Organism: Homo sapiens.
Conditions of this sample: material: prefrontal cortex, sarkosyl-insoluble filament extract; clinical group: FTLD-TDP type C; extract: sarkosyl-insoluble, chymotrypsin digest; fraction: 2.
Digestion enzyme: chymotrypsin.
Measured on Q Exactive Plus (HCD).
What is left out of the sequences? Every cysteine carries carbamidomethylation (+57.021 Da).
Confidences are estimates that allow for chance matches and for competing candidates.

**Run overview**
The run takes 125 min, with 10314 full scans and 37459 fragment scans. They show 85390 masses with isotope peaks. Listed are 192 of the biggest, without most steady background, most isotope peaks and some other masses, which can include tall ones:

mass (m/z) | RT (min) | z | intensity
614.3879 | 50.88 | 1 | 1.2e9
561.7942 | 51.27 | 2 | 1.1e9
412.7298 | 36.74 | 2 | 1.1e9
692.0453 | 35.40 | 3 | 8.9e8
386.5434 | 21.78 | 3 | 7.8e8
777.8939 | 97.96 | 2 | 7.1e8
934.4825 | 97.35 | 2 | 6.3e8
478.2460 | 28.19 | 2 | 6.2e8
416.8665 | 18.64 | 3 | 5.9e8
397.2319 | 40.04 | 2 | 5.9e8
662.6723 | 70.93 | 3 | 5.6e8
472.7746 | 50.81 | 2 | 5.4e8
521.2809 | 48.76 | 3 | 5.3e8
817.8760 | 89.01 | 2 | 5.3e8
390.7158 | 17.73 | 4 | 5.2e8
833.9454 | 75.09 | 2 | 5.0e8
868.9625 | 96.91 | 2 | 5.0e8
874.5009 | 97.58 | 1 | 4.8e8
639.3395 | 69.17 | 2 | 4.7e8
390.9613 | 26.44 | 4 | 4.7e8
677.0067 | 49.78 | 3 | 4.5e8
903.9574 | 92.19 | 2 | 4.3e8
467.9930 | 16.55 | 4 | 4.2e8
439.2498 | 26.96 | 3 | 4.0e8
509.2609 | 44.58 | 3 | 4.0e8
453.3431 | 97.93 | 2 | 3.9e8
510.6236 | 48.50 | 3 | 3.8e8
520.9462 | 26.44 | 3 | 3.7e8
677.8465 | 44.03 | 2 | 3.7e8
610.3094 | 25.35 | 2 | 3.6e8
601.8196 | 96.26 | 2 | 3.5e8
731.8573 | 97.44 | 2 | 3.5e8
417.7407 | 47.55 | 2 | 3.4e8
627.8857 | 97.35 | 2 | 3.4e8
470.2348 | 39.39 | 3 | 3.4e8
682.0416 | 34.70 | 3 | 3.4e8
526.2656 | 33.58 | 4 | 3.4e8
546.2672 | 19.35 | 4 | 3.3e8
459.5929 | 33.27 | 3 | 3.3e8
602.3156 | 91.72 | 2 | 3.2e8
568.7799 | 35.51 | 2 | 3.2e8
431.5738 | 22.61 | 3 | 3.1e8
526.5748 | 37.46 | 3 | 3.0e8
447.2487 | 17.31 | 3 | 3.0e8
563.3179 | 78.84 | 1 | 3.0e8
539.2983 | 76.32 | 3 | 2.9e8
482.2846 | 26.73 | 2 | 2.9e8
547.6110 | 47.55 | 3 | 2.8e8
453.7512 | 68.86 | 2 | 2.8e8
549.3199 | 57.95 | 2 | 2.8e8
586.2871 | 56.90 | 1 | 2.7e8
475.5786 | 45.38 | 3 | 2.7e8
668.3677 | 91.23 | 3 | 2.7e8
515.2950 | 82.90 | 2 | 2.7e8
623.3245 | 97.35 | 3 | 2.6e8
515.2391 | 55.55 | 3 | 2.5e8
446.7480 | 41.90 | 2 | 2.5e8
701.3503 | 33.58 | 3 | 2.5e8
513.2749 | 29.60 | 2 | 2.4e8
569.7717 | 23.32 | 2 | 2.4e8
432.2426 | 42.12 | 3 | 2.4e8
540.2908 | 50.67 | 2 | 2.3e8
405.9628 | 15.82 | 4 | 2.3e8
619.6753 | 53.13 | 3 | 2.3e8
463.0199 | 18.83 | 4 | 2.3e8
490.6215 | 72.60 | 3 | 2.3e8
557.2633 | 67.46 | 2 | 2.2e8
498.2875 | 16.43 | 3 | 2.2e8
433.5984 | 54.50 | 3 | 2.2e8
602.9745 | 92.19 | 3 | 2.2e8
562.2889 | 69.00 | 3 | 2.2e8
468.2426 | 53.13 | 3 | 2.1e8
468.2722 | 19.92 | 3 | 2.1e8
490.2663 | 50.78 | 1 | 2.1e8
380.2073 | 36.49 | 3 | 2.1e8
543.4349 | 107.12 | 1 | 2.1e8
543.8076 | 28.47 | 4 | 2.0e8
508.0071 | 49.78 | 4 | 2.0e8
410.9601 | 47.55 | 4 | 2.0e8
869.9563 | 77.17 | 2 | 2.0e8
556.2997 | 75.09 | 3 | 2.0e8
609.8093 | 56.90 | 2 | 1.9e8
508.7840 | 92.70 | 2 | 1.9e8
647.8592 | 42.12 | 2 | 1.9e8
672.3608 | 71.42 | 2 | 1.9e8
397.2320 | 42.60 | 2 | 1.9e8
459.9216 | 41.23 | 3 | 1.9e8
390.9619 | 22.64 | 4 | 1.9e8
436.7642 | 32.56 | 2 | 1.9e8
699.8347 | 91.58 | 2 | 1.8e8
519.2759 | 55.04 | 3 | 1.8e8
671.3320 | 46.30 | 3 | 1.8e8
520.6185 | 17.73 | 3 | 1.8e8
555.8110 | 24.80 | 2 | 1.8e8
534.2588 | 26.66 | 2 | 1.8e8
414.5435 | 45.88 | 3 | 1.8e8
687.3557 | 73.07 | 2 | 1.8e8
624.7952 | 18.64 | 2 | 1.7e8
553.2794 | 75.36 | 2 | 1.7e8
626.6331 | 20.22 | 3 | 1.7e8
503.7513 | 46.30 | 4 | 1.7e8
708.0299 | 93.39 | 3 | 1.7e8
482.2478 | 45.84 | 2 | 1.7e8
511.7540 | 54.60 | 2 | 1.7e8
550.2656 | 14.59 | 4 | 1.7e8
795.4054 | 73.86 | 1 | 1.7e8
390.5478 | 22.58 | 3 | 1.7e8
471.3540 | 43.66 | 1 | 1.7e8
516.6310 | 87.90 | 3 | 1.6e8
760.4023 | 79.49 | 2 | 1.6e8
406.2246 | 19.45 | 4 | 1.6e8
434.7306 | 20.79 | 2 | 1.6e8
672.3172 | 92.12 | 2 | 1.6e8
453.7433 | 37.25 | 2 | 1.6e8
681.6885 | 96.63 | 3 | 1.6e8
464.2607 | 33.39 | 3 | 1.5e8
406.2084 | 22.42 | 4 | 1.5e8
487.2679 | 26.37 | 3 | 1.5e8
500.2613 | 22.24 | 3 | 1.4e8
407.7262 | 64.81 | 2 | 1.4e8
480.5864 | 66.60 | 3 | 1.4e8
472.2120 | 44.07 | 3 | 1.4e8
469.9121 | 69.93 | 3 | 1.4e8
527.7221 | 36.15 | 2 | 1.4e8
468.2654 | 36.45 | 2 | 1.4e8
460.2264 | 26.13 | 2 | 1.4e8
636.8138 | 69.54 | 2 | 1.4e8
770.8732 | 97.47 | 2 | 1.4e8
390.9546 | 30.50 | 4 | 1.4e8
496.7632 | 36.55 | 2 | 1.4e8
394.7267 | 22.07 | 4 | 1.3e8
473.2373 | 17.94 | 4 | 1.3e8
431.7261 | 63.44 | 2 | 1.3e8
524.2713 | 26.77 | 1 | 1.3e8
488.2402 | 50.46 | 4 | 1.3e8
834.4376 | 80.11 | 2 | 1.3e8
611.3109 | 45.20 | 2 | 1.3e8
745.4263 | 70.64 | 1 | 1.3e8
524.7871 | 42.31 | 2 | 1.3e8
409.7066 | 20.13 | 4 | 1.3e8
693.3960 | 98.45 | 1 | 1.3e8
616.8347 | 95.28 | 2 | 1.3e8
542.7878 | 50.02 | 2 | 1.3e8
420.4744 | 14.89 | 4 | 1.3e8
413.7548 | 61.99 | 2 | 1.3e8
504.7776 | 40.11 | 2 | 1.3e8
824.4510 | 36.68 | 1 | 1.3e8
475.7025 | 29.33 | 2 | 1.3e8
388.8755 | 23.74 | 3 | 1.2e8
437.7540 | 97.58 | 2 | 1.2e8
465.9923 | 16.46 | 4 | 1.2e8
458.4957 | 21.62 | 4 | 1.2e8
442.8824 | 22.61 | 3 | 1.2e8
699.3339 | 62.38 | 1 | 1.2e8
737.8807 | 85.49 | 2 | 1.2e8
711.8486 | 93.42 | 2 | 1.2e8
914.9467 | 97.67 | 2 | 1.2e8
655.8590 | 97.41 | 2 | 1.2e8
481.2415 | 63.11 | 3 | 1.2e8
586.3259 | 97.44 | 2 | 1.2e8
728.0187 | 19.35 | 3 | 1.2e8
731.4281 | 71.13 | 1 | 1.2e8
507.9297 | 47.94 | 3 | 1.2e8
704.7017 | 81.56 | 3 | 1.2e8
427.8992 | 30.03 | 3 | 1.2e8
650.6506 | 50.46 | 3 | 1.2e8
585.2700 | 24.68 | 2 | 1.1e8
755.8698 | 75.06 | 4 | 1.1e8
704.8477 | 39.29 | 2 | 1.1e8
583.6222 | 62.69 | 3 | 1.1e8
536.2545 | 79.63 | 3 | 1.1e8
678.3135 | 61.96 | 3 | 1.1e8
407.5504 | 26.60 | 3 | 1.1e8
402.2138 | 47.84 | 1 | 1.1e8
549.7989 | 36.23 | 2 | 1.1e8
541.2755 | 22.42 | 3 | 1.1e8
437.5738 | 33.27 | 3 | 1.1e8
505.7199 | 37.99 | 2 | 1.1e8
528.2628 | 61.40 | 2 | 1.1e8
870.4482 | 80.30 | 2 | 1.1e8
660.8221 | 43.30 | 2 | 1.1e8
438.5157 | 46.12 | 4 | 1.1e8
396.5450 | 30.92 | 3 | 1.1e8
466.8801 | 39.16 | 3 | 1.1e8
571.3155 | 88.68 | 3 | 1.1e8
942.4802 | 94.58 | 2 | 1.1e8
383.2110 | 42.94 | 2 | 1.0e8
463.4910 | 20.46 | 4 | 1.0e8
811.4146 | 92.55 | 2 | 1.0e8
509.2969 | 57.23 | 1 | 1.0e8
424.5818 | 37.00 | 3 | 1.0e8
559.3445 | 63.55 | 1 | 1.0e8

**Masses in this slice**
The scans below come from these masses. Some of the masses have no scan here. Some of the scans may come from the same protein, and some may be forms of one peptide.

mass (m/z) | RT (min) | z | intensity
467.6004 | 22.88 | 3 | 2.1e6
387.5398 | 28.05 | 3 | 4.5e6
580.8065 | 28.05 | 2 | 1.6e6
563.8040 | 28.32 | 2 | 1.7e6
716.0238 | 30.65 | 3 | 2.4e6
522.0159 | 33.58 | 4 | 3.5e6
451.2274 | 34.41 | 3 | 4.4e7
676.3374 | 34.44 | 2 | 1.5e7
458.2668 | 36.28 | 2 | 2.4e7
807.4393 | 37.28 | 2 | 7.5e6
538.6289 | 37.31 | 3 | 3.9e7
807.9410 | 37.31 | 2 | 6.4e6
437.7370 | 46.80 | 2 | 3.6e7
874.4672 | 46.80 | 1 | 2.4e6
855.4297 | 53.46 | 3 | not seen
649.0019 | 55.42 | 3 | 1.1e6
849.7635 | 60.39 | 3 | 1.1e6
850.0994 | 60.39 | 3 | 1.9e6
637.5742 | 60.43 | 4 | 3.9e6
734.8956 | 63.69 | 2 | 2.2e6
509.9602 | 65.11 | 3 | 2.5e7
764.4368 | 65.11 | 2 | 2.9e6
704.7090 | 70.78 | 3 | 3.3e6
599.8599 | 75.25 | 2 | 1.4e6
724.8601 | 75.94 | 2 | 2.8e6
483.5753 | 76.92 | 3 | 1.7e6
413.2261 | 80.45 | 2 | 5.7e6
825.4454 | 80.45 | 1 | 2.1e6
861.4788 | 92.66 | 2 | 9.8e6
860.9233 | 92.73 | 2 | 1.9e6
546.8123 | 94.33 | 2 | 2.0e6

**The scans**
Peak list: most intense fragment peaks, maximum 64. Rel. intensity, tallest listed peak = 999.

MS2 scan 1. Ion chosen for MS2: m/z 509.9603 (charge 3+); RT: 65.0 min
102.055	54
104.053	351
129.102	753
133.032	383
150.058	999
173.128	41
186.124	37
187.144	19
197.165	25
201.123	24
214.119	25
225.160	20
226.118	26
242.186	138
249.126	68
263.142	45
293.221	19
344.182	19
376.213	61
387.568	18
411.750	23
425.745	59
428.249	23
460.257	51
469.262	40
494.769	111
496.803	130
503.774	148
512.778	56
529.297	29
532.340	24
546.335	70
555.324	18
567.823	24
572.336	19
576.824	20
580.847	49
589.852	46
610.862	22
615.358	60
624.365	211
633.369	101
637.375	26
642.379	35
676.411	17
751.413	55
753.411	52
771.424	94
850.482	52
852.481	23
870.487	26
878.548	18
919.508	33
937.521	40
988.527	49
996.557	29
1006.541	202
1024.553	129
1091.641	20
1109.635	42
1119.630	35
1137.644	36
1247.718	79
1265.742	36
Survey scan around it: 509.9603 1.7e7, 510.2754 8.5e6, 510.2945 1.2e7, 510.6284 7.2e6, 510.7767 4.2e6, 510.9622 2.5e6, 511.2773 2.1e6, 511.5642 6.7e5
Top candidate: IKPQGRVVNVSSIM
Confidence: 98%
Annotation:
104.053 → immonium M
150.058 → y1
173.128 → internal-SI-28
186.124 → internal-VN-28
201.123 → internal-SI
214.119 → internal-VN
225.160 → b2-17
226.118 → internal-PQ
242.186 → b2
263.142 → y2
496.803 → b9^2+
546.335 → b10^2+
580.847 → b11-18^2+
589.852 → b11^2+
624.365 → b12-18^2+
633.369 → b12^2+
637.375 → internal-PQGRVV
878.548 → b8
1247.718 → b12-18

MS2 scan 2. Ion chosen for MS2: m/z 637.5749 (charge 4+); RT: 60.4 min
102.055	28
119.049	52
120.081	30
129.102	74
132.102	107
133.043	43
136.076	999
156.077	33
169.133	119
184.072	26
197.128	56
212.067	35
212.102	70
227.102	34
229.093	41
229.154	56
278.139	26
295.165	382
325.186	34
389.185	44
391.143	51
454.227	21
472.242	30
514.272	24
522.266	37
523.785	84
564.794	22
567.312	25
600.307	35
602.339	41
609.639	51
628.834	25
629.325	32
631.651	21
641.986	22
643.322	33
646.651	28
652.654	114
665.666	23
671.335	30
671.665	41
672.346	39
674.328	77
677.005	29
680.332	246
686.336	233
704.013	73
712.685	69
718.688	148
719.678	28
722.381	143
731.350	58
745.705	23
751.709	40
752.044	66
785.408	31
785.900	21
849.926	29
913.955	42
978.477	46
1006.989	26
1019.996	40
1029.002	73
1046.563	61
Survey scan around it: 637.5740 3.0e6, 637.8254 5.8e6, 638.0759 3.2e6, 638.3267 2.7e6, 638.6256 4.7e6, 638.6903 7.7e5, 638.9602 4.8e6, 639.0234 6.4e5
Top candidate: VRTDMAGPKATKSPEEGAETPVYL
Confidence: 99%
Annotation:
102.055 → immonium E
120.081 → b2-17^2+
132.102 → y1
136.076 → immonium Y
169.133 → internal-PV-28
197.128 → internal-PV
227.102 → internal-PE
295.165 → y2
514.272 → b10^2+
564.794 → b11^2+
609.639 → b18^3+
652.654 → b19^3+
674.328 → b6
686.336 → b20^3+
718.688 → b21^3+
731.350 → b7
751.709 → b22^3+
752.044 → b22^3+ 13C
785.408 → b15^2+
849.926 → b16^2+
913.955 → b18^2+
978.477 → y9
1019.996 → b20-18^2+
1029.002 → b20^2+

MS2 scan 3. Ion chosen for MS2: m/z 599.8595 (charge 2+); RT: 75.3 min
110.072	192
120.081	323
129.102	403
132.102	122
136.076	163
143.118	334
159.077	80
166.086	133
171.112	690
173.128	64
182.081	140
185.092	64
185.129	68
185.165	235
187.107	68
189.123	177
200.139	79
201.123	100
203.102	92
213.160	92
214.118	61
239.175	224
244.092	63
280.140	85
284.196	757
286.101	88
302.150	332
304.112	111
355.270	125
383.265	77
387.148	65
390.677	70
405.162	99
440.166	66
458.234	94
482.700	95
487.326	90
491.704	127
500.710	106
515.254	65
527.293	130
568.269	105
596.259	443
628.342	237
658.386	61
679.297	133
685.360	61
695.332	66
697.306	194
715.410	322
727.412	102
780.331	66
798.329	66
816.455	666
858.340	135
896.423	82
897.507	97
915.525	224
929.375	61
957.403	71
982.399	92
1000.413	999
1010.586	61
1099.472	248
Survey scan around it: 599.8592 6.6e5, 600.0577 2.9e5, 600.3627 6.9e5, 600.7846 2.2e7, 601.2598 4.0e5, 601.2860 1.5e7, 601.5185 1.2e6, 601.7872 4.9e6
Top candidate: VALVTGGNKGIGL
Confidence: 99%
Annotation:
132.102 → y1
143.118 → a2
171.112 → b2
189.123 → y2
284.196 → b3
355.270 → a4
383.265 → b4
487.326 → y5
658.386 → y7
715.410 → y8
816.455 → y9
897.507 → b10
915.525 → y10

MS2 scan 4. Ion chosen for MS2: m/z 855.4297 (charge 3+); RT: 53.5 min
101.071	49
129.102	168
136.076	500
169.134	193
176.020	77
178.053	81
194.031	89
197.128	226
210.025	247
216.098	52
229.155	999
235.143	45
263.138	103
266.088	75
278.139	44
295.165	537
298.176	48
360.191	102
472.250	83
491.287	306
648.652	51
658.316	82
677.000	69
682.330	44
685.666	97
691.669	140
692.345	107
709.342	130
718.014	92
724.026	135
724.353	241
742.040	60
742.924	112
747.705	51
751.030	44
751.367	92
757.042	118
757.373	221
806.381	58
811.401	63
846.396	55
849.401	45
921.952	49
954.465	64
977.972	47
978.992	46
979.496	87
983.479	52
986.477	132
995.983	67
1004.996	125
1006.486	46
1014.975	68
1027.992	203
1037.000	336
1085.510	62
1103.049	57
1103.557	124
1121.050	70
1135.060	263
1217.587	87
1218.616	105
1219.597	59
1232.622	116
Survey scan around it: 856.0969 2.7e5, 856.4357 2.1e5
Top candidate: VRTDM[+15.9949]AGPKATKSPEEGAETPVYL selected as M+1
Confidence: 90%
Annotation:
136.076 → immonium Y
295.165 → y2
298.176 → internal-TPV
360.191 → internal-PVY
472.250 → b4
491.287 → y4
849.401 → b16-17^2+
921.952 → b18^2+
977.972 → b19-17^2+
986.477 → b19^2+
1027.992 → b20-18^2+
1037.000 → b20^2+
1135.060 → b22^2+

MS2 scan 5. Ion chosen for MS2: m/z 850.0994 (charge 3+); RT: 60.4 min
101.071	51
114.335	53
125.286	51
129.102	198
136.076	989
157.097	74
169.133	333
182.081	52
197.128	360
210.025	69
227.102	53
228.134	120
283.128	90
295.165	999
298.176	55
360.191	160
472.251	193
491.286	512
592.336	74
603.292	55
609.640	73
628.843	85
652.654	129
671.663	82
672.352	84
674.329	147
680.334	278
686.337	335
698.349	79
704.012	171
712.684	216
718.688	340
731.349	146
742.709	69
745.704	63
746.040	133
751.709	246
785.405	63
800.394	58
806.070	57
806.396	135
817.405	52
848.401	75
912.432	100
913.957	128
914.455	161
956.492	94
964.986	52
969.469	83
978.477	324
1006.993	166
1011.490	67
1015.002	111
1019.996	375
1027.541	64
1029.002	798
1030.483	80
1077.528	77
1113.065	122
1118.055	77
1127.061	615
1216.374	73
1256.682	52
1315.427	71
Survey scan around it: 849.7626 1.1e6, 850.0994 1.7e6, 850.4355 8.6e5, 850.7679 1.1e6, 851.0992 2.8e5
Top candidate: VRTDMAGPKATKSPEEGAETPVYL selected as M+1
Confidence: 99%
Annotation:
136.076 → immonium Y
169.133 → internal-PV-28
197.128 → internal-PV
227.102 → internal-PE
295.165 → y2
298.176 → internal-TPV
360.191 → internal-PVY
472.251 → b4
491.286 → y4
592.336 → y5
603.292 → b5
628.843 → b12^2+
672.352 → b13^2+
674.329 → b6
731.349 → b7
785.405 → b15^2+
913.957 → b18^2+
914.455 → b18^2+ 13C
956.492 → b9
969.469 → b19-18^2+
978.477 → y9
1019.996 → b20-18^2+
1027.541 → b10
1029.002 → b20^2+
1077.528 → b21^2+
1118.055 → b22-18^2+
1127.061 → b22^2+
1256.682 → b12

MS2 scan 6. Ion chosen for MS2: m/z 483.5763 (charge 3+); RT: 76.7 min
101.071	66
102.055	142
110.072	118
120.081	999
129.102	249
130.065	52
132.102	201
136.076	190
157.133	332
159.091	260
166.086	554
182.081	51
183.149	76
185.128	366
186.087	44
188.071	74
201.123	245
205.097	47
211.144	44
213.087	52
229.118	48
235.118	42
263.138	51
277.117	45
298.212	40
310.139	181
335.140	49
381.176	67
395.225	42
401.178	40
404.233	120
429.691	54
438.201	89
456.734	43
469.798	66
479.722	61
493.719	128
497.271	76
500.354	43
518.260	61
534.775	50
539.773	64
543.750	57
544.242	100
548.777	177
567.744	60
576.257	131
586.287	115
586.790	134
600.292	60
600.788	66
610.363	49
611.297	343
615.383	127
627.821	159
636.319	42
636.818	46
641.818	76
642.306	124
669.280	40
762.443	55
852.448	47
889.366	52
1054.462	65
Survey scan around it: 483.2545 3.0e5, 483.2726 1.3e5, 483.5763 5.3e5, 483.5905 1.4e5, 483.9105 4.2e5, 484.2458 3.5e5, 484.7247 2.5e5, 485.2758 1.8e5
Top candidate: ALLPPDAEGPHGQF
Confidence: 90%
Annotation:
101.071 → immonium Q
102.055 → immonium E
110.072 → immonium H
120.081 → immonium F
157.133 → a2
166.086 → y1
185.128 → b2
277.117 → y2-17
298.212 → b3
310.139 → internal-PPD
381.176 → internal-PPDA
567.744 → y11-17^2+
576.257 → y11^2+
642.306 → y6
1054.462 → y10

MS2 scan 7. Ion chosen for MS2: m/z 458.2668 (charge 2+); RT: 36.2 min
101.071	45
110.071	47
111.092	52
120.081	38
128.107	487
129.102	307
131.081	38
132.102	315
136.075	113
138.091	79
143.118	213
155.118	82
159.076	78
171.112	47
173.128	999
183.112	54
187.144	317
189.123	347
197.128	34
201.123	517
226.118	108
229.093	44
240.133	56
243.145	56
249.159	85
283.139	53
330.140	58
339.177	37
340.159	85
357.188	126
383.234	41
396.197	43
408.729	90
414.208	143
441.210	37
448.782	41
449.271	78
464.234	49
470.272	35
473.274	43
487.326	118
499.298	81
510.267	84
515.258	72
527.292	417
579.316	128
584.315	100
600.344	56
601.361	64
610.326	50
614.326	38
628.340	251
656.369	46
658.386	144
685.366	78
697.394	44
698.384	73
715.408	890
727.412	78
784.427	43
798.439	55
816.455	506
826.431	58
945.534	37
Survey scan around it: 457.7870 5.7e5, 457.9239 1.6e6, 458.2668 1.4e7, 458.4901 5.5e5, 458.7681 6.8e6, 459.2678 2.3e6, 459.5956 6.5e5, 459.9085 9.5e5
Against scan 3, this peptide measures about 283.19 Da lighter. The peaks in common include scan 3's y1, y2, y5, y7, y8 and y9. Moved by the same mass: scan 3's b10 to 614.326 (b7 here).
Top candidate: VTGGNKGIGL
Confidence: 99%
Annotation:
131.081 → internal-TG-28
132.102 → y1
159.076 → internal-TG
171.112 → y2-18
173.128 → a2
183.112 → b2-18
189.123 → y2
201.123 → b2
229.093 → internal-GGN
240.133 → b3-18
243.145 → internal-NK
330.140 → internal-TGGN
357.188 → internal-GGNK
408.729 → y9^2+
487.326 → y5
601.361 → y6
614.326 → b7
658.386 → y7
698.384 → y8-17
715.408 → y8
727.412 → b8
784.427 → b9
798.439 → y9-18
816.455 → y9

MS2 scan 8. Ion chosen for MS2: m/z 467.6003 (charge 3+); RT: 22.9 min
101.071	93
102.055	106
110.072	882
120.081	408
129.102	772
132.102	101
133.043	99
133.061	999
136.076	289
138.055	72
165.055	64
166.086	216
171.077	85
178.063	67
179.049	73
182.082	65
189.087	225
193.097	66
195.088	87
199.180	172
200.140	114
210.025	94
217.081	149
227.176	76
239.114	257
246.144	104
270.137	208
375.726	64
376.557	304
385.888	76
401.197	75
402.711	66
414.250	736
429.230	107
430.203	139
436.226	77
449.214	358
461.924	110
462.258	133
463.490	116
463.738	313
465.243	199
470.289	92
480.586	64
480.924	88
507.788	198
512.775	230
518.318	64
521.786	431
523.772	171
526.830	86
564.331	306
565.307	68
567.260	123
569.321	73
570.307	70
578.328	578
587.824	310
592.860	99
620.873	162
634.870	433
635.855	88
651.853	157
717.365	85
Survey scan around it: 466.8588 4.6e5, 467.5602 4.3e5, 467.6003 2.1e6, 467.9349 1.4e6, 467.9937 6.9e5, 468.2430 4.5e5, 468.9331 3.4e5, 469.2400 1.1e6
Top candidate: SEQRKGDKILLN
Confidence: 99%
Annotation:
101.071 → immonium Q
102.055 → immonium E
133.061 → y1
189.087 → a2
217.081 → b2
246.144 → y2
401.197 → b7^2+
461.924 → parent-17^3+
462.258 → parent-17^3+ 13C
465.243 → b8^2+
521.786 → b9^2+
569.321 → b10-18^2+
578.328 → b10^2+
592.860 → y10^2+
634.870 → b11^2+

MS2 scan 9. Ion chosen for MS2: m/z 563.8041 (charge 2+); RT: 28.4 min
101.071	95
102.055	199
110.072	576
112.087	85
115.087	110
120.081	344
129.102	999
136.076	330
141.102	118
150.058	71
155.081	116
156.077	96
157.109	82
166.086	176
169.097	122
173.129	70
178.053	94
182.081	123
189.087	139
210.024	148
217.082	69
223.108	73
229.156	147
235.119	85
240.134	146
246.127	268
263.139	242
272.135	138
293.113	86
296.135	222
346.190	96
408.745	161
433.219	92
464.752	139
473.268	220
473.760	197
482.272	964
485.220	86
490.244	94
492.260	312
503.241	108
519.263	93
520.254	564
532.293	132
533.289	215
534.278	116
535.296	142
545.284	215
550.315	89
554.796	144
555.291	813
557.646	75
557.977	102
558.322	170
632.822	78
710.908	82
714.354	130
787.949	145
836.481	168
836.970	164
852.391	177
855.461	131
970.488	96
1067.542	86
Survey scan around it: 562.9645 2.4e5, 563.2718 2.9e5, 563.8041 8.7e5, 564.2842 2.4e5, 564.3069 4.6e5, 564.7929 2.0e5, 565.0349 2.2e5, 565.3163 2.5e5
Top candidate: RDFLRKEY
Confidence: 98%
Annotation:
102.055 → immonium E
112.087 → immonium R-17
120.081 → immonium F
136.076 → immonium Y
182.081 → y1
272.135 → b2
293.113 → y2-18
346.190 → y5-17^2+
408.745 → b6^2+
464.752 → b7-17^2+
473.268 → b7^2+
532.293 → b4
554.796 → parent-18^2+
555.291 → parent-17^2+
855.461 → y6
970.488 → y7

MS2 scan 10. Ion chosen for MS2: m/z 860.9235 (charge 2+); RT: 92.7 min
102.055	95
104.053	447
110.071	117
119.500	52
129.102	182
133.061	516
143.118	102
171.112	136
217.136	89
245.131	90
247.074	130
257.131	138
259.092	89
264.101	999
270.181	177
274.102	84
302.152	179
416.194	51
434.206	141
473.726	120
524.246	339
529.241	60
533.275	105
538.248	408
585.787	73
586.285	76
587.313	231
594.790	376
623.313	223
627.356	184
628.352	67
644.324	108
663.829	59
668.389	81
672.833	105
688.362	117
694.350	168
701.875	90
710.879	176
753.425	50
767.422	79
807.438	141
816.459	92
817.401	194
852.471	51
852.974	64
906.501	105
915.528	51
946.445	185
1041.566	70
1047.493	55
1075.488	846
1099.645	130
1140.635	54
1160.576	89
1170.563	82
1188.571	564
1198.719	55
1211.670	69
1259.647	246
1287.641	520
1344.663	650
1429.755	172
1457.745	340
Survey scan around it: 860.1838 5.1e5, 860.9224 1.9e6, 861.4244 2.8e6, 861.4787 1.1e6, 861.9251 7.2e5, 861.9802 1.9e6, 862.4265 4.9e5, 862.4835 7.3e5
Top candidate: RSETITEEELVGLMN
Confidence: 99%
Annotation:
102.055 → immonium E
104.053 → immonium M
133.061 → y1
143.118 → internal-GL-28
171.112 → internal-GL
217.136 → internal-LM-28
245.131 → internal-LM
247.074 → y2-17
259.092 → internal-EE
264.101 → y2
270.181 → internal-LVG
302.152 → internal-GLM
416.194 → y4-18
434.206 → y4
473.726 → b8^2+
529.241 → b9-18^2+
533.275 → y5
538.248 → b9^2+
585.787 → b10-18^2+
586.285 → b10-18^2+ 13C
587.313 → b5
594.790 → b10^2+
644.324 → b11^2+
663.829 → b12-18^2+
672.833 → b12^2+
688.362 → b6
817.401 → b7
946.445 → b8
1047.493 → a9
1075.488 → b9
1160.576 → a10
1170.563 → b10-18
1188.571 → b10
1259.647 → a11
1287.641 → b11
1344.663 → b12
1429.755 → a13
1457.745 → b13

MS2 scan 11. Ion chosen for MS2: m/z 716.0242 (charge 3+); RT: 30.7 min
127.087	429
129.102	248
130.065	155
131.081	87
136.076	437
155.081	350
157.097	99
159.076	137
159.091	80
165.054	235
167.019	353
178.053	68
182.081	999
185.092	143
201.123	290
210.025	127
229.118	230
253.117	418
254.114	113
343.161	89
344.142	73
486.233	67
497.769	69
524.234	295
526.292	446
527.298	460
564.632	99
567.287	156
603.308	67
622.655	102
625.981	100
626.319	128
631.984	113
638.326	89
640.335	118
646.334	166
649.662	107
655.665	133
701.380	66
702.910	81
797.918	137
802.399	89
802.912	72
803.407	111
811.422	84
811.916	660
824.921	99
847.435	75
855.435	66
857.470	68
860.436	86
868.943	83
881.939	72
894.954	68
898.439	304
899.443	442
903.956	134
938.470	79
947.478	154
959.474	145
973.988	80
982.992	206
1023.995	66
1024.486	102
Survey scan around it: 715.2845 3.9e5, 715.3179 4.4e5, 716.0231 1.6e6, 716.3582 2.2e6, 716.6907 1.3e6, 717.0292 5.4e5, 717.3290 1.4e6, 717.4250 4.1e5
Top candidate: VEDTKKGVHQKEGWPSSAY
Confidence: 99%
Annotation:
129.102 → internal-GV-28
131.081 → internal-SA-28
136.076 → immonium Y
157.097 → internal-GV
159.076 → internal-SA
159.091 → immonium W
182.081 → y1
185.092 → internal-PS
201.123 → a2
229.118 → b2
253.117 → y2
343.161 → internal-PSSA
344.142 → b3
497.769 → b9^2+
524.234 → y5
701.380 → b6
802.912 → b14-18^2+
803.407 → b14-17^2+
811.916 → b14^2+
857.470 → b8
860.436 → b15^2+
894.954 → b16-18^2+
903.956 → b16^2+
938.470 → b17-18^2+
947.478 → b17^2+
959.474 → y17^2+
973.988 → b18-18^2+
982.992 → b18^2+
1023.995 → y18^2+

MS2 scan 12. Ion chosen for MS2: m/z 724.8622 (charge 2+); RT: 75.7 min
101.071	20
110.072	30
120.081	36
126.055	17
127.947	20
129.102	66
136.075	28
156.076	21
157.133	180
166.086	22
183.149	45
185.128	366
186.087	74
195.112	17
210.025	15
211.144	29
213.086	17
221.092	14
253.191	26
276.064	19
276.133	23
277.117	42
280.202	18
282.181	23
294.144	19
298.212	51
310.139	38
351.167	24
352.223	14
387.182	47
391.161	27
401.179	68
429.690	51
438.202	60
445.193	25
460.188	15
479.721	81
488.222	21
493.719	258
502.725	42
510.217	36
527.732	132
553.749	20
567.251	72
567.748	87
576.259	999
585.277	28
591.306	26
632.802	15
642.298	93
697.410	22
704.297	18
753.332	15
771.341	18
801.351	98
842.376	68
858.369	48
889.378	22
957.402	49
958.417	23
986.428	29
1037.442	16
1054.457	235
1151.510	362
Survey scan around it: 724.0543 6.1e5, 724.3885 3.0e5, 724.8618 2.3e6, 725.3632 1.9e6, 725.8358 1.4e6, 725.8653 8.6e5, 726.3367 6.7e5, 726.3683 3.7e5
The same neutral mass as scan 6, in a different charge state. The peaks in common include that scan's b2, b3, y1, y6, y10 and y11^2+.
Top candidate: ALLPPDAEGPHGQF
Confidence: 99%
Annotation:
101.071 → immonium Q
110.072 → immonium H
120.081 → immonium F
157.133 → a2
166.086 → y1
183.149 → internal-LP-28
185.128 → b2
186.087 → internal-GQ
195.112 → internal-PP
211.144 → internal-LP
213.086 → internal-PD
276.133 → y2-18
277.117 → y2-17
280.202 → b3-18
294.144 → y2
298.212 → b3
310.139 → internal-PPD
351.167 → y3
488.222 → y4
510.217 → internal-PPDAE
527.732 → y10^2+
567.251 → y11-18^2+
567.748 → y11-17^2+
576.259 → y11^2+
585.277 → y5
632.802 → y12^2+
642.298 → y6
753.332 → y7-18
771.341 → y7
842.376 → y8
957.402 → y9
1054.457 → y10
1151.510 → y11

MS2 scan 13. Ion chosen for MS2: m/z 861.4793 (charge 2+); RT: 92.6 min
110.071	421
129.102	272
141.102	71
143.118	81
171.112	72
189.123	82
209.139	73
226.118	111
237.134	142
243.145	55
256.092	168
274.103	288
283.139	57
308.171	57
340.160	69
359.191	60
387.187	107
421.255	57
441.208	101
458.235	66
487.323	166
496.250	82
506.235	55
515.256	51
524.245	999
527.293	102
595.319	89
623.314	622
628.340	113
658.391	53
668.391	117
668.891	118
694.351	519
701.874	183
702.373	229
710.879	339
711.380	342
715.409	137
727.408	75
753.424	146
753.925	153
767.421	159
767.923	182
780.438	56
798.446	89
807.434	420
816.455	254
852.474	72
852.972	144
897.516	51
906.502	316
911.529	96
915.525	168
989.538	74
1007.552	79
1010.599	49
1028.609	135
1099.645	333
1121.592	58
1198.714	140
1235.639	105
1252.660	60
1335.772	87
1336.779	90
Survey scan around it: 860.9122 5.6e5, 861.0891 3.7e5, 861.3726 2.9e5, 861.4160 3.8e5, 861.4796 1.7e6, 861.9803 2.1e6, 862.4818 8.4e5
Relative to scan 3, this peptide measures about 523.24 Da heavier. Recurring here: that scan's y2, y5, y7, y8, y9 and y10. Moved by the same mass: scan 3's b2 to 694.351 (b7 here), b3 to 807.434 (b8 here), b4 to 906.502 (b9 here).
Top candidate: [+42.0106]-SSGIHVALVTGGNKGIGL
Confidence: 99%
Annotation:
110.071 → immonium H
171.112 → y2-18
189.123 → y2
209.139 → internal-HV-28
237.134 → internal-HV
243.145 → internal-NK
256.092 → b3-18
274.103 → b3
308.171 → internal-GIH
359.191 → a4
387.187 → b4
421.255 → internal-IHVA
487.323 → y5
496.250 → a5
506.235 → b5-18
524.245 → b5
595.319 → a6
623.314 → b6
658.391 → y7
668.391 → y14^2+
668.891 → y14^2+ 13C
694.351 → b7
701.874 → b15-18^2+
702.373 → b15-17^2+
710.879 → b15^2+
711.380 → b15^2+ 13C
715.409 → y8
767.421 → b16^2+
767.923 → b16^2+ 13C
798.446 → y9-18
807.434 → b8
816.455 → y9
852.474 → parent-18^2+
852.972 → parent-17^2+
897.516 → y10-18
906.502 → b9
915.525 → y10
989.538 → b10-18
1007.552 → b10
1010.599 → y11-18
1028.609 → y11
1099.645 → y12
1121.592 → b12
1198.714 → y13
1235.639 → b13
1335.772 → y14
1336.779 → y14 13C

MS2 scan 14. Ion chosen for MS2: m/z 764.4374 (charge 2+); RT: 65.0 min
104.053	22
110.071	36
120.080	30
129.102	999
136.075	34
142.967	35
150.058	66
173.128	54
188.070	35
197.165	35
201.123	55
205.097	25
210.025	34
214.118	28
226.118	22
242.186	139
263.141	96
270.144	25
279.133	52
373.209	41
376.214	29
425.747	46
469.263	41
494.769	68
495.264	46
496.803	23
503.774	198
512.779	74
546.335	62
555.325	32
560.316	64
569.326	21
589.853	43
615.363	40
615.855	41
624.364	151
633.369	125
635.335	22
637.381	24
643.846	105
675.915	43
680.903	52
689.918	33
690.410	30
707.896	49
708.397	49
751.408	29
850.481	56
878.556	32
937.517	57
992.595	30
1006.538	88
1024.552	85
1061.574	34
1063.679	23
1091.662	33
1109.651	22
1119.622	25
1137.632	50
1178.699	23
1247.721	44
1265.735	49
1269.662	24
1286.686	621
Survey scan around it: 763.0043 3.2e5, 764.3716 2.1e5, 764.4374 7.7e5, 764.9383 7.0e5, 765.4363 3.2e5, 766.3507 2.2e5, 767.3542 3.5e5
Same neutral mass as scan 1, in a different charge state and at about the same time. The peaks in common include scan 1's b2, b8, b9^2+, b10^2+, b11^2+, b12^2+, y1 and y2.
Top candidate: IKPQGRVVNVSSIM
Confidence: 99%
Annotation:
104.053 → immonium M
150.058 → y1
242.186 → b2
263.141 → y2
496.803 → b9^2+
546.335 → b10^2+
589.853 → b11^2+
624.364 → b12-18^2+
633.369 → b12^2+
635.335 → y12-17^2+
637.381 → internal-PQGRVV
643.846 → y12^2+
680.903 → b13-18^2+
707.896 → y13^2+
708.397 → y13^2+ 13C
878.556 → b8
992.595 → b9
1061.574 → y10
1091.662 → b10
1178.699 → b11
1247.721 → b12-18
1265.735 → b12
1269.662 → y12-17
1286.686 → y12

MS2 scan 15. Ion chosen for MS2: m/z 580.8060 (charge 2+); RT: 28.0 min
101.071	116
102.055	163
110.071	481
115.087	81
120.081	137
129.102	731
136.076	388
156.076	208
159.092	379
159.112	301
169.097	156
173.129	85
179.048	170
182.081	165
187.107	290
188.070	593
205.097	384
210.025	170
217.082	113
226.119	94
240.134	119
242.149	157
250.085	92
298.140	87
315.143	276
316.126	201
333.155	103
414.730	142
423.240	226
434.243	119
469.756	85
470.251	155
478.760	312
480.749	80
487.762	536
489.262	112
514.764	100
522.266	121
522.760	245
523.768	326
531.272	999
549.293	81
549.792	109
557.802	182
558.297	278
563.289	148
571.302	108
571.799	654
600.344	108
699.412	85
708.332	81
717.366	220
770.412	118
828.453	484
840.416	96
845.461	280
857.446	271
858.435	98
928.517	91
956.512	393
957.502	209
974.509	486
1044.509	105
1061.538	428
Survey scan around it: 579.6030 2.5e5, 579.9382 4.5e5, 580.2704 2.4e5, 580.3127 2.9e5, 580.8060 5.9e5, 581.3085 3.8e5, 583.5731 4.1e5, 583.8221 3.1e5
Top candidate: VSEKRVEQW
Confidence: 99%
Annotation:
101.071 → immonium Q
102.055 → immonium E
159.092 → immonium W
159.112 → a2
169.097 → b2-18
187.107 → b2
205.097 → y1
217.082 → internal-SE
298.140 → b3-18
315.143 → y2-18
316.126 → y2-17
333.155 → y2
414.730 → b7^2+
423.240 → y6^2+
469.756 → b8-18^2+
470.251 → b8-17^2+
478.760 → b8^2+
487.762 → y7^2+
522.266 → y8-18^2+
522.760 → y8-17^2+
531.272 → y8^2+
571.799 → parent-18^2+
600.344 → b5
699.412 → b6
717.366 → y5
828.453 → b7
845.461 → y6
928.517 → a8
956.512 → b8
974.509 → y7
1044.509 → y8-17
1061.538 → y8

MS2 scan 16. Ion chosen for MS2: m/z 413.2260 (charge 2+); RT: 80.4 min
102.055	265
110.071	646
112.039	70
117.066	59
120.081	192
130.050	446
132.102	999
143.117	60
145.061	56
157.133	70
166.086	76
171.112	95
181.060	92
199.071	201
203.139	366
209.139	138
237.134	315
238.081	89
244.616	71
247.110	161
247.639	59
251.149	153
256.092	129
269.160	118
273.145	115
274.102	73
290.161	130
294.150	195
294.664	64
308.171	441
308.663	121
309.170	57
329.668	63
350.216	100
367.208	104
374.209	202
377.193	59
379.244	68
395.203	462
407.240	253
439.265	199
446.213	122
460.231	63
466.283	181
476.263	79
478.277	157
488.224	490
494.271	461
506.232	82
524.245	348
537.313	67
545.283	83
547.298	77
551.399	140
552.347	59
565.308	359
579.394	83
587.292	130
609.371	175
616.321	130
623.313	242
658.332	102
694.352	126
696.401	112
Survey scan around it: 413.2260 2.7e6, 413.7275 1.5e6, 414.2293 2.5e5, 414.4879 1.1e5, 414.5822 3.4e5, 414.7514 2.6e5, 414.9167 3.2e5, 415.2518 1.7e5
Compared with scan 13, the neutral mass is about 896.51 Da lighter. Recurring here: that scan's b3, b5, b6 and b7. Moved by the same mass: that scan's y11 to 132.102 (y1 here), y12 to 203.139 (y2 here), y14 to 439.265 (y4 here).
Top candidate: [+42.0106]-SSGIHVAL
Confidence: 99%
Annotation:
102.055 → a1
110.071 → immonium H
130.050 → b1
132.102 → y1
199.071 → b2-18
203.139 → y2
256.092 → b3-18
274.102 → b3
308.171 → internal-GIH
350.216 → internal-IHV
395.203 → internal-SGIH
407.240 → internal-GIHV
439.265 → y4
506.232 → b5-18
524.245 → b5
552.347 → y5
609.371 → y6
623.313 → b6
694.352 → b7
696.401 → y7

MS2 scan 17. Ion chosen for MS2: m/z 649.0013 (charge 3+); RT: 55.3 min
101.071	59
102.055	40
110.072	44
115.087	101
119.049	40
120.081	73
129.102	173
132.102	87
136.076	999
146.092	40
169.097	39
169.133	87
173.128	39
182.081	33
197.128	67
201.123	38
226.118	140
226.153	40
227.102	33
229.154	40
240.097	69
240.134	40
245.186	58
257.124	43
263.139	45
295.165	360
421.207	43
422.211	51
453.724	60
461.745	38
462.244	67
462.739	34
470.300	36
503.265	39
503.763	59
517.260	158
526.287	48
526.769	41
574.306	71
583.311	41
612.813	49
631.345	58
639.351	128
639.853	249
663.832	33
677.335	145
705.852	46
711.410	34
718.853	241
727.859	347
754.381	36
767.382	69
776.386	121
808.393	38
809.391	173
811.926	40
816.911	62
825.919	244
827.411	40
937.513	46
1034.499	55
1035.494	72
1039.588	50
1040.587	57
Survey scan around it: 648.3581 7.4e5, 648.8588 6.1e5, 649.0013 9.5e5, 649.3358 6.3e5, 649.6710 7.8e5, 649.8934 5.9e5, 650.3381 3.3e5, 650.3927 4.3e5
Relative to scan 2, this peptide measures about 602.29 Da lighter. Shared peaks include that scan's y1 and y2. Moved by the same mass, divided by the ion's charge: scan 2's b18^2+ to 612.813 (b13^2+ here), b20^2+ to 727.859 (b15^2+ here).
Top candidate: AGPKATKSPEEGAETPVYL
Confidence: 90%
Annotation:
101.071 → a2
102.055 → immonium E
132.102 → y1
136.076 → immonium Y
169.097 → b4-17^2+
169.133 → internal-PV-28
197.128 → internal-PV
226.118 → b3
226.153 → internal-PK
227.102 → internal-PE
263.139 → internal-VY
295.165 → y2
612.813 → b13^2+
677.335 → b14^2+
718.853 → b15-18^2+
727.859 → b15^2+
767.382 → b16-18^2+
776.386 → b16^2+
816.911 → b17-18^2+
825.919 → b17^2+

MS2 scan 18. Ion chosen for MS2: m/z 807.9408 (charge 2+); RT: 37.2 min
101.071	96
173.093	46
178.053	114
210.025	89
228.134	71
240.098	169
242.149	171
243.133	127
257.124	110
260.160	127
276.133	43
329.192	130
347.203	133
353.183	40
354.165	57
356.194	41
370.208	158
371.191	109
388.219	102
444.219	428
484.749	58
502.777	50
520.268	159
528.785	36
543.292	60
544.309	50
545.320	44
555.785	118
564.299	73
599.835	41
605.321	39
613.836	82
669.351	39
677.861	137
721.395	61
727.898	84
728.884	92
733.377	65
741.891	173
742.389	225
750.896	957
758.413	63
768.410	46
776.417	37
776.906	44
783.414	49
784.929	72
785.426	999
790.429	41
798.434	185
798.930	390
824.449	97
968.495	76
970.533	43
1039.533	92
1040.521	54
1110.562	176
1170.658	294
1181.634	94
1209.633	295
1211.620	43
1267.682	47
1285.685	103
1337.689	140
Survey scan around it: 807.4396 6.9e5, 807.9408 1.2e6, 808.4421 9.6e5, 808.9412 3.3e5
Top candidate: TARDVTRGQAAVQQL selected as M+1
Confidence: 99%
Annotation:
101.071 → immonium Q
173.093 → b2
228.134 → internal-VQ
242.149 → y2-18
243.133 → y2-17
257.124 → internal-QQ
260.160 → y2
329.192 → b3
356.194 → internal-VQQ
370.208 → y3-18
371.191 → y3-17
388.219 → y3
444.219 → b4
484.749 → b9-17^2+
520.268 → b10-17^2+
528.785 → b10^2+
543.292 → b5
555.785 → b11-17^2+
564.299 → b11^2+
605.321 → b12-17^2+
613.836 → b12^2+
669.351 → b13-17^2+
677.861 → b13^2+
721.395 → y13^2+
733.377 → b14-17^2+
741.891 → b14^2+
742.389 → b14^2+ 13C
783.414 → b7-17
798.434 → parent-18^2+
798.930 → parent-17^2+
968.495 → b9-17
970.533 → y9
1039.533 → b10-17
1110.562 → b11-17
1170.658 → y11
1209.633 → b12-17
1267.682 → y12-18
1285.685 → y12
1337.689 → b13-17

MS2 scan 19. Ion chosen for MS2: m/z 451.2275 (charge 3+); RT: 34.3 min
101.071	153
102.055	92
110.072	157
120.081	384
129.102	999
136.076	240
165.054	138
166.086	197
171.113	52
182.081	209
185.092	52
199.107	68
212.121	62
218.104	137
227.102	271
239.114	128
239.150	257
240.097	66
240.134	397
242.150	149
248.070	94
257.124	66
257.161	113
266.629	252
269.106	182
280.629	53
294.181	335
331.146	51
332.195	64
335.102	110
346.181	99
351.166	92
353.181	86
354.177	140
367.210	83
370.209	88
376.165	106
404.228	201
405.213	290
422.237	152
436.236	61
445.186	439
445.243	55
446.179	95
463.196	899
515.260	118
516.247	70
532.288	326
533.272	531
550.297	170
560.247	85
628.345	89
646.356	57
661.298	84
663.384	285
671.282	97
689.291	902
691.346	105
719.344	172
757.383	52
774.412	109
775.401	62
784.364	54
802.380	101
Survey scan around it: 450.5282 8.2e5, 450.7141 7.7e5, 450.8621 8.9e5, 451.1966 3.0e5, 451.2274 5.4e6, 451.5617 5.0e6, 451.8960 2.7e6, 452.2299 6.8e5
Top candidate: KSCSPELQQKF
Confidence: 99%
Annotation:
101.071 → immonium Q
102.055 → immonium E
120.081 → immonium F
166.086 → y1
185.092 → internal-SP
199.107 → b2-17
227.102 → internal-PE
242.150 → internal-LQ
248.070 → internal-SC
257.124 → internal-QQ
257.161 → internal-QK
280.629 → b5^2+
294.181 → y2
332.195 → y5^2+
335.102 → internal-SCS
370.209 → internal-LQQ
376.165 → b3
404.228 → y3-18
405.213 → y3-17
422.237 → y3
436.236 → y7-18^2+
445.186 → b4-18
445.243 → y7^2+
463.196 → b4
532.288 → y4-18
533.272 → y4-17
550.297 → y4
560.247 → b5
646.356 → y5-17
661.298 → a6
663.384 → y5
671.282 → b6-18
689.291 → b6
774.412 → y6-18
775.401 → y6-17
784.364 → b7-18
802.380 → b7

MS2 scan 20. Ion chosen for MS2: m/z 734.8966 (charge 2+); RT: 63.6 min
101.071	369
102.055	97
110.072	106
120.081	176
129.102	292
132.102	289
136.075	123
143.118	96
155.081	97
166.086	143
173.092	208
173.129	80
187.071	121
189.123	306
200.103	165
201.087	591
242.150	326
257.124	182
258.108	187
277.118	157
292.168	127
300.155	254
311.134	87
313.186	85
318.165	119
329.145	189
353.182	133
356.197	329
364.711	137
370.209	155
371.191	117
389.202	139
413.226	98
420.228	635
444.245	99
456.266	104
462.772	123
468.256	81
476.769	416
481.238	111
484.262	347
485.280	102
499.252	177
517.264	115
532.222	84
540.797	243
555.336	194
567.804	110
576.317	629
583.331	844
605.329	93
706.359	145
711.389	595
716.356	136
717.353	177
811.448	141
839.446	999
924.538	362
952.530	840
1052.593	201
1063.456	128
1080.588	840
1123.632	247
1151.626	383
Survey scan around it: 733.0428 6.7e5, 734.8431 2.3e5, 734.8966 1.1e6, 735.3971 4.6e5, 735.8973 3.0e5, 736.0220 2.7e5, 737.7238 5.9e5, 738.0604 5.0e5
Top candidate: RGQAAVQQLQAEGL
Confidence: 99%
Annotation:
101.071 → immonium Q
102.055 → immonium E
132.102 → y1
173.092 → internal-AE-28
187.071 → internal-EG
189.123 → y2
200.103 → internal-QA
201.087 → internal-AE
242.150 → internal-QL
257.124 → internal-QQ
258.108 → internal-AEG
300.155 → y3-18
311.134 → internal-QAE-18
313.186 → internal-LQA
318.165 → y3
329.145 → internal-QAE
356.197 → b7^2+
370.209 → internal-QQL
371.191 → y4-18
389.202 → y4
413.226 → b4
420.228 → b8^2+
456.266 → a5
468.256 → b9-17^2+
476.769 → b9^2+
484.262 → b5
499.252 → y5-18
517.264 → y5
540.797 → b10^2+
555.336 → a6
567.804 → b11-17^2+
576.317 → b11^2+
583.331 → b6
711.389 → b7
811.448 → a8
839.446 → b8
924.538 → a9
952.530 → b9
1052.593 → a10
1080.588 → b10
1123.632 → a11
1151.626 → b11

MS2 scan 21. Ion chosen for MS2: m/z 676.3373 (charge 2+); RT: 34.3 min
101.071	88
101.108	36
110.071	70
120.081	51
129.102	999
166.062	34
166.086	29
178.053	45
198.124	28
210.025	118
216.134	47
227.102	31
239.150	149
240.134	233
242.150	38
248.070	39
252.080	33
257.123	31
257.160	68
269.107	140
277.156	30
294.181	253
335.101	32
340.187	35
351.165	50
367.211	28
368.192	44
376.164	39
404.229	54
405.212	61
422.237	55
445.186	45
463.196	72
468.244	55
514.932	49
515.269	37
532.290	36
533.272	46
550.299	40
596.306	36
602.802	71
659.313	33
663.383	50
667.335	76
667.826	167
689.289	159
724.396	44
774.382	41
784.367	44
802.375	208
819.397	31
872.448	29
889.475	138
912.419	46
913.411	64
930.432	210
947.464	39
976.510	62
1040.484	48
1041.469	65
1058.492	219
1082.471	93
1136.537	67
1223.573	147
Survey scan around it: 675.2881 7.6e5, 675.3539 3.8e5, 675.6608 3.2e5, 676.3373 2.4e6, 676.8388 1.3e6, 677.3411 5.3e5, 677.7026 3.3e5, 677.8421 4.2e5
Same neutral mass as scan 19, at another charge and at about the same time. The peaks in common include scan 19's b4, b6, b7, y1, y2, y3, y4 and y5.
Top candidate: KSCSPELQQKF
Confidence: 99%
Annotation:
101.071 → immonium Q
101.108 → a1
120.081 → immonium F
166.086 → y1
198.124 → b2-18
216.134 → b2
227.102 → internal-PE
242.150 → internal-LQ
248.070 → internal-SC
257.123 → internal-QQ
257.160 → internal-QK
277.156 → y2-17
294.181 → y2
335.101 → internal-SCS
340.187 → internal-PEL
376.164 → b3
404.229 → y3-18
405.212 → y3-17
422.237 → y3
445.186 → b4-18
463.196 → b4
468.244 → internal-PELQ
532.290 → y4-18
533.272 → y4-17
550.299 → y4
596.306 → internal-PELQQ
663.383 → y5
667.335 → parent-18^2+
667.826 → parent-17^2+
689.289 → b6
724.396 → internal-PELQQK
774.382 → a7
784.367 → b7-18
802.375 → b7
872.448 → y7-17
889.475 → y7
912.419 → b8-18
913.411 → b8-17
930.432 → b8
976.510 → y8
1040.484 → b9-18
1041.469 → b9-17
1058.492 → b9
1136.537 → y9
1223.573 → y10

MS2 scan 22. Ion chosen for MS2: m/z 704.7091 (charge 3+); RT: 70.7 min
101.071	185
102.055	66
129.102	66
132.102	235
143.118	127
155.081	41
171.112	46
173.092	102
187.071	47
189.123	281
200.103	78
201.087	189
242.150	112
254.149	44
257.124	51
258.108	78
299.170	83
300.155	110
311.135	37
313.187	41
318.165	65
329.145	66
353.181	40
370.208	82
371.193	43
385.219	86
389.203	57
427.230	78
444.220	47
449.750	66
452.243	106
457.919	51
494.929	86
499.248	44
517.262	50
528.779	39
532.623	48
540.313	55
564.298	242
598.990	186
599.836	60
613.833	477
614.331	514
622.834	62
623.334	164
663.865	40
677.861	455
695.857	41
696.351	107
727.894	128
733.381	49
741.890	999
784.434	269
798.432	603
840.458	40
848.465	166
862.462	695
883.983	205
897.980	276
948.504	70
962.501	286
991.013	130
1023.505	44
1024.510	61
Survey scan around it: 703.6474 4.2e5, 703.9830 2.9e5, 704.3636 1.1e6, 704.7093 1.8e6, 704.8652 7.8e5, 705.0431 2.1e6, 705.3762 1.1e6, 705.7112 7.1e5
Relative to scan 20, the neutral mass is about 643.33 Da heavier. The peaks in common include that scan's y1, y2, y3, y4 and y5. Moved by the same mass, divided by the ion's charge: scan 20's b7^2+ to 677.861 (b13^2+ here), b8^2+ to 741.890 (b14^2+ here), b9^2+ to 798.432 (b15^2+ here), b10^2+ to 862.462 (b16^2+ here), b11^2+ to 897.980 (b17^2+ here).
Top candidate: TARDVTRGQAAVQQLQAEGL
Confidence: 98%
Annotation:
101.071 → immonium Q
102.055 → immonium E
132.102 → y1
155.081 → b2-18
171.112 → y2-18
173.092 → b2
187.071 → internal-EG
189.123 → y2
200.103 → internal-QA
201.087 → internal-AE
242.150 → internal-QL
257.124 → internal-QQ
258.108 → internal-AEG
299.170 → internal-AVQ
300.155 → y3-18
311.135 → internal-QAE-18
313.187 → internal-LQA
318.165 → y3
329.145 → internal-QAE
370.208 → internal-QQL
371.193 → y4-18
389.203 → y4
427.230 → internal-AVQQ
444.220 → b4
499.248 → y5-18
517.262 → y5
528.779 → b10^2+
564.298 → b11^2+
613.833 → b12^2+
614.331 → b12^2+ 13C
677.861 → b13^2+
733.381 → b14-17^2+
741.890 → b14^2+
798.432 → b15^2+
862.462 → b16^2+
897.980 → b17^2+
962.501 → b18^2+
991.013 → b19^2+

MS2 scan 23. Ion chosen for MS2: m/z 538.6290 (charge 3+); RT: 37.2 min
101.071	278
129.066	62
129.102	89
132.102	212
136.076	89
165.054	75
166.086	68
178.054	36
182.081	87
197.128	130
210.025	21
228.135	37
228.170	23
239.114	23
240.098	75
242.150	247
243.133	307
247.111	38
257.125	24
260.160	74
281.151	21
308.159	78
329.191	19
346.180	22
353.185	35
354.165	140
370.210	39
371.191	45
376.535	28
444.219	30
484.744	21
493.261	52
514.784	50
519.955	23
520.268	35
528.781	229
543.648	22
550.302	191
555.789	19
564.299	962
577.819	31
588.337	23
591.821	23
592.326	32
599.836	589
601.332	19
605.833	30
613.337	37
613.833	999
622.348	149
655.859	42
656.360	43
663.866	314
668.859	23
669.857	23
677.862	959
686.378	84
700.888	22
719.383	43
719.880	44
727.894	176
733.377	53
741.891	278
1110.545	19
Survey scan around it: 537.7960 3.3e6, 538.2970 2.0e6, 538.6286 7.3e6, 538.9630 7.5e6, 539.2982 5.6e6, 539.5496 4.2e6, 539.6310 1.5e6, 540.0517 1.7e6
Relative to scan 22, the neutral mass is about 498.24 Da lighter. Recurring here: scan 22's b4, b10^2+, b11^2+, b12^2+, b13^2+, b14^2+ and y1.
Top candidate: TARDVTRGQAAVQQL
Confidence: 99%
Annotation:
101.071 → immonium Q
132.102 → y1
228.135 → internal-VQ
242.150 → y2-18
243.133 → y2-17
257.125 → internal-QQ
260.160 → y2
329.191 → b3
370.210 → y3-18
371.191 → y3-17
444.219 → b4
484.744 → b9-17^2+
493.261 → b9^2+
520.268 → b10-17^2+
528.781 → b10^2+
555.789 → b11-17^2+
564.299 → b11^2+
613.833 → b12^2+
668.859 → b13-18^2+
677.862 → b13^2+
733.377 → b14-17^2+
741.891 → b14^2+

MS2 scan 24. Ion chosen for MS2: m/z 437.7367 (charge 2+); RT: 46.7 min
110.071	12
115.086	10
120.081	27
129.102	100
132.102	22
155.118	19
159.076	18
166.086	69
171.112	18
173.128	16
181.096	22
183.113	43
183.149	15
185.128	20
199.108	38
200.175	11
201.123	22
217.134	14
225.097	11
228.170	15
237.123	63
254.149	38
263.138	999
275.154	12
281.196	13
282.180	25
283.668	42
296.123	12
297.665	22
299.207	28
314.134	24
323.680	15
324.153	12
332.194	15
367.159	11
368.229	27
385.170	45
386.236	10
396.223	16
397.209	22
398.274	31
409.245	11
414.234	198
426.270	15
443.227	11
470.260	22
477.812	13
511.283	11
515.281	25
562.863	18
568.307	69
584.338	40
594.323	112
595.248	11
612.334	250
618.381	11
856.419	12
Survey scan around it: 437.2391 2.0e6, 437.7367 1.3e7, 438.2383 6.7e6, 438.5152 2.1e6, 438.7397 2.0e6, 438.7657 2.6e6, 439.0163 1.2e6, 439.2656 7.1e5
Top candidate: KVADPTPF
Confidence: 99%
Annotation:
120.081 → immonium F
166.086 → y1
171.112 → internal-VA
199.108 → b4-17^2+
200.175 → a2
228.170 → b2
263.138 → y2
281.196 → b3-18
282.180 → b3-17
296.123 → internal-DPT-18
297.665 → b6-18^2+
299.207 → b3
314.134 → internal-DPT
385.170 → internal-ADPT
386.236 → a4
396.223 → b4-18
397.209 → b4-17
414.234 → b4
443.227 → y4-18
511.283 → b5
584.338 → a6
594.323 → b6-18
612.334 → b6

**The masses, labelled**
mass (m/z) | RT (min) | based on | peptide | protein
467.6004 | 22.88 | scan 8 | SEQRKGDKILLN | CBR1
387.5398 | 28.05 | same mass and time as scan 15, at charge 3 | VSEKRVEQW | CBR1
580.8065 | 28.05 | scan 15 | VSEKRVEQW | CBR1
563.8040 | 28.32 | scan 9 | RDFLRKEY | CBR1 (or a close relative)
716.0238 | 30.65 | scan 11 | VEDTKKGVHQKEGWPSSAY | CBR1
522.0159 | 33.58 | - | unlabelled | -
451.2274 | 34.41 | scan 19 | KSCSPELQQKF | CBR1
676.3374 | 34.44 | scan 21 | KSCSPELQQKF | CBR1
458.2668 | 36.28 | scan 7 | VTGGNKGIGL | CBR1
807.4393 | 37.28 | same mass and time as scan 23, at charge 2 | TARDVTRGQAAVQQL | CBR1
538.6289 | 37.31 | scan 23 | TARDVTRGQAAVQQL | CBR1
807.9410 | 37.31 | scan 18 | TARDVTRGQAAVQQL selected as M+1 | CBR1
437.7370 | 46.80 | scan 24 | KVADPTPF | CBR1
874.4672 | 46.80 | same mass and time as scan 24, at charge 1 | KVADPTPF | CBR1
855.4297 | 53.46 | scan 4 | VRTDM[+15.9949]AGPKATKSPEEGAETPVYL selected as M+1 | CBR1
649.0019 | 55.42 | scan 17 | AGPKATKSPEEGAETPVYL | CBR1
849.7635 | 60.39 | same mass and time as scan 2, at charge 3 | VRTDMAGPKATKSPEEGAETPVYL | CBR1
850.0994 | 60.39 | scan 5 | VRTDMAGPKATKSPEEGAETPVYL selected as M+1 | CBR1
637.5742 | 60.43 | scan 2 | VRTDMAGPKATKSPEEGAETPVYL | CBR1
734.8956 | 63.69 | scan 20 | RGQAAVQQLQAEGL | CBR1 (or a close relative)
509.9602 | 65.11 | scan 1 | IKPQGRVVNVSSIM | CBR1
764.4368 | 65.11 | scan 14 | IKPQGRVVNVSSIM | CBR1
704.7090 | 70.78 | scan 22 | TARDVTRGQAAVQQLQAEGL | CBR1
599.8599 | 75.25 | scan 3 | VALVTGGNKGIGL | CBR1
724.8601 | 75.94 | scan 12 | ALLPPDAEGPHGQF | CBR1
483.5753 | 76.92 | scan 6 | ALLPPDAEGPHGQF | CBR1
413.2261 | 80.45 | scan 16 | [+42.0106]-SSGIHVAL | CBR1
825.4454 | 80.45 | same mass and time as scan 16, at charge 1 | [+42.0106]-SSGIHVAL | CBR1
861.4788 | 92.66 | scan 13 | [+42.0106]-SSGIHVALVTGGNKGIGL | CBR1
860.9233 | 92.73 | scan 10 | RSETITEEELVGLMN | CBR1
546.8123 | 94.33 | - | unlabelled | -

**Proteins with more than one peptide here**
- Scans 1, 2, 3, 4, 5, 6, 7, 8, 9, 10, 11, 12, 13, 14, 15, 16, 17, 18, 19, 20, 21, 22, 23 and 24: 18 peptides of Carbonyl reductase [NADPH] 1 (CBR1, P16152). These scans cover residues 2-19, 36-55, 74-81, 96-103, 129-142, 148-173, 176-194, 213-224 and 231-277 of its 277 residues. 2 of the peptides could also come from a close relative.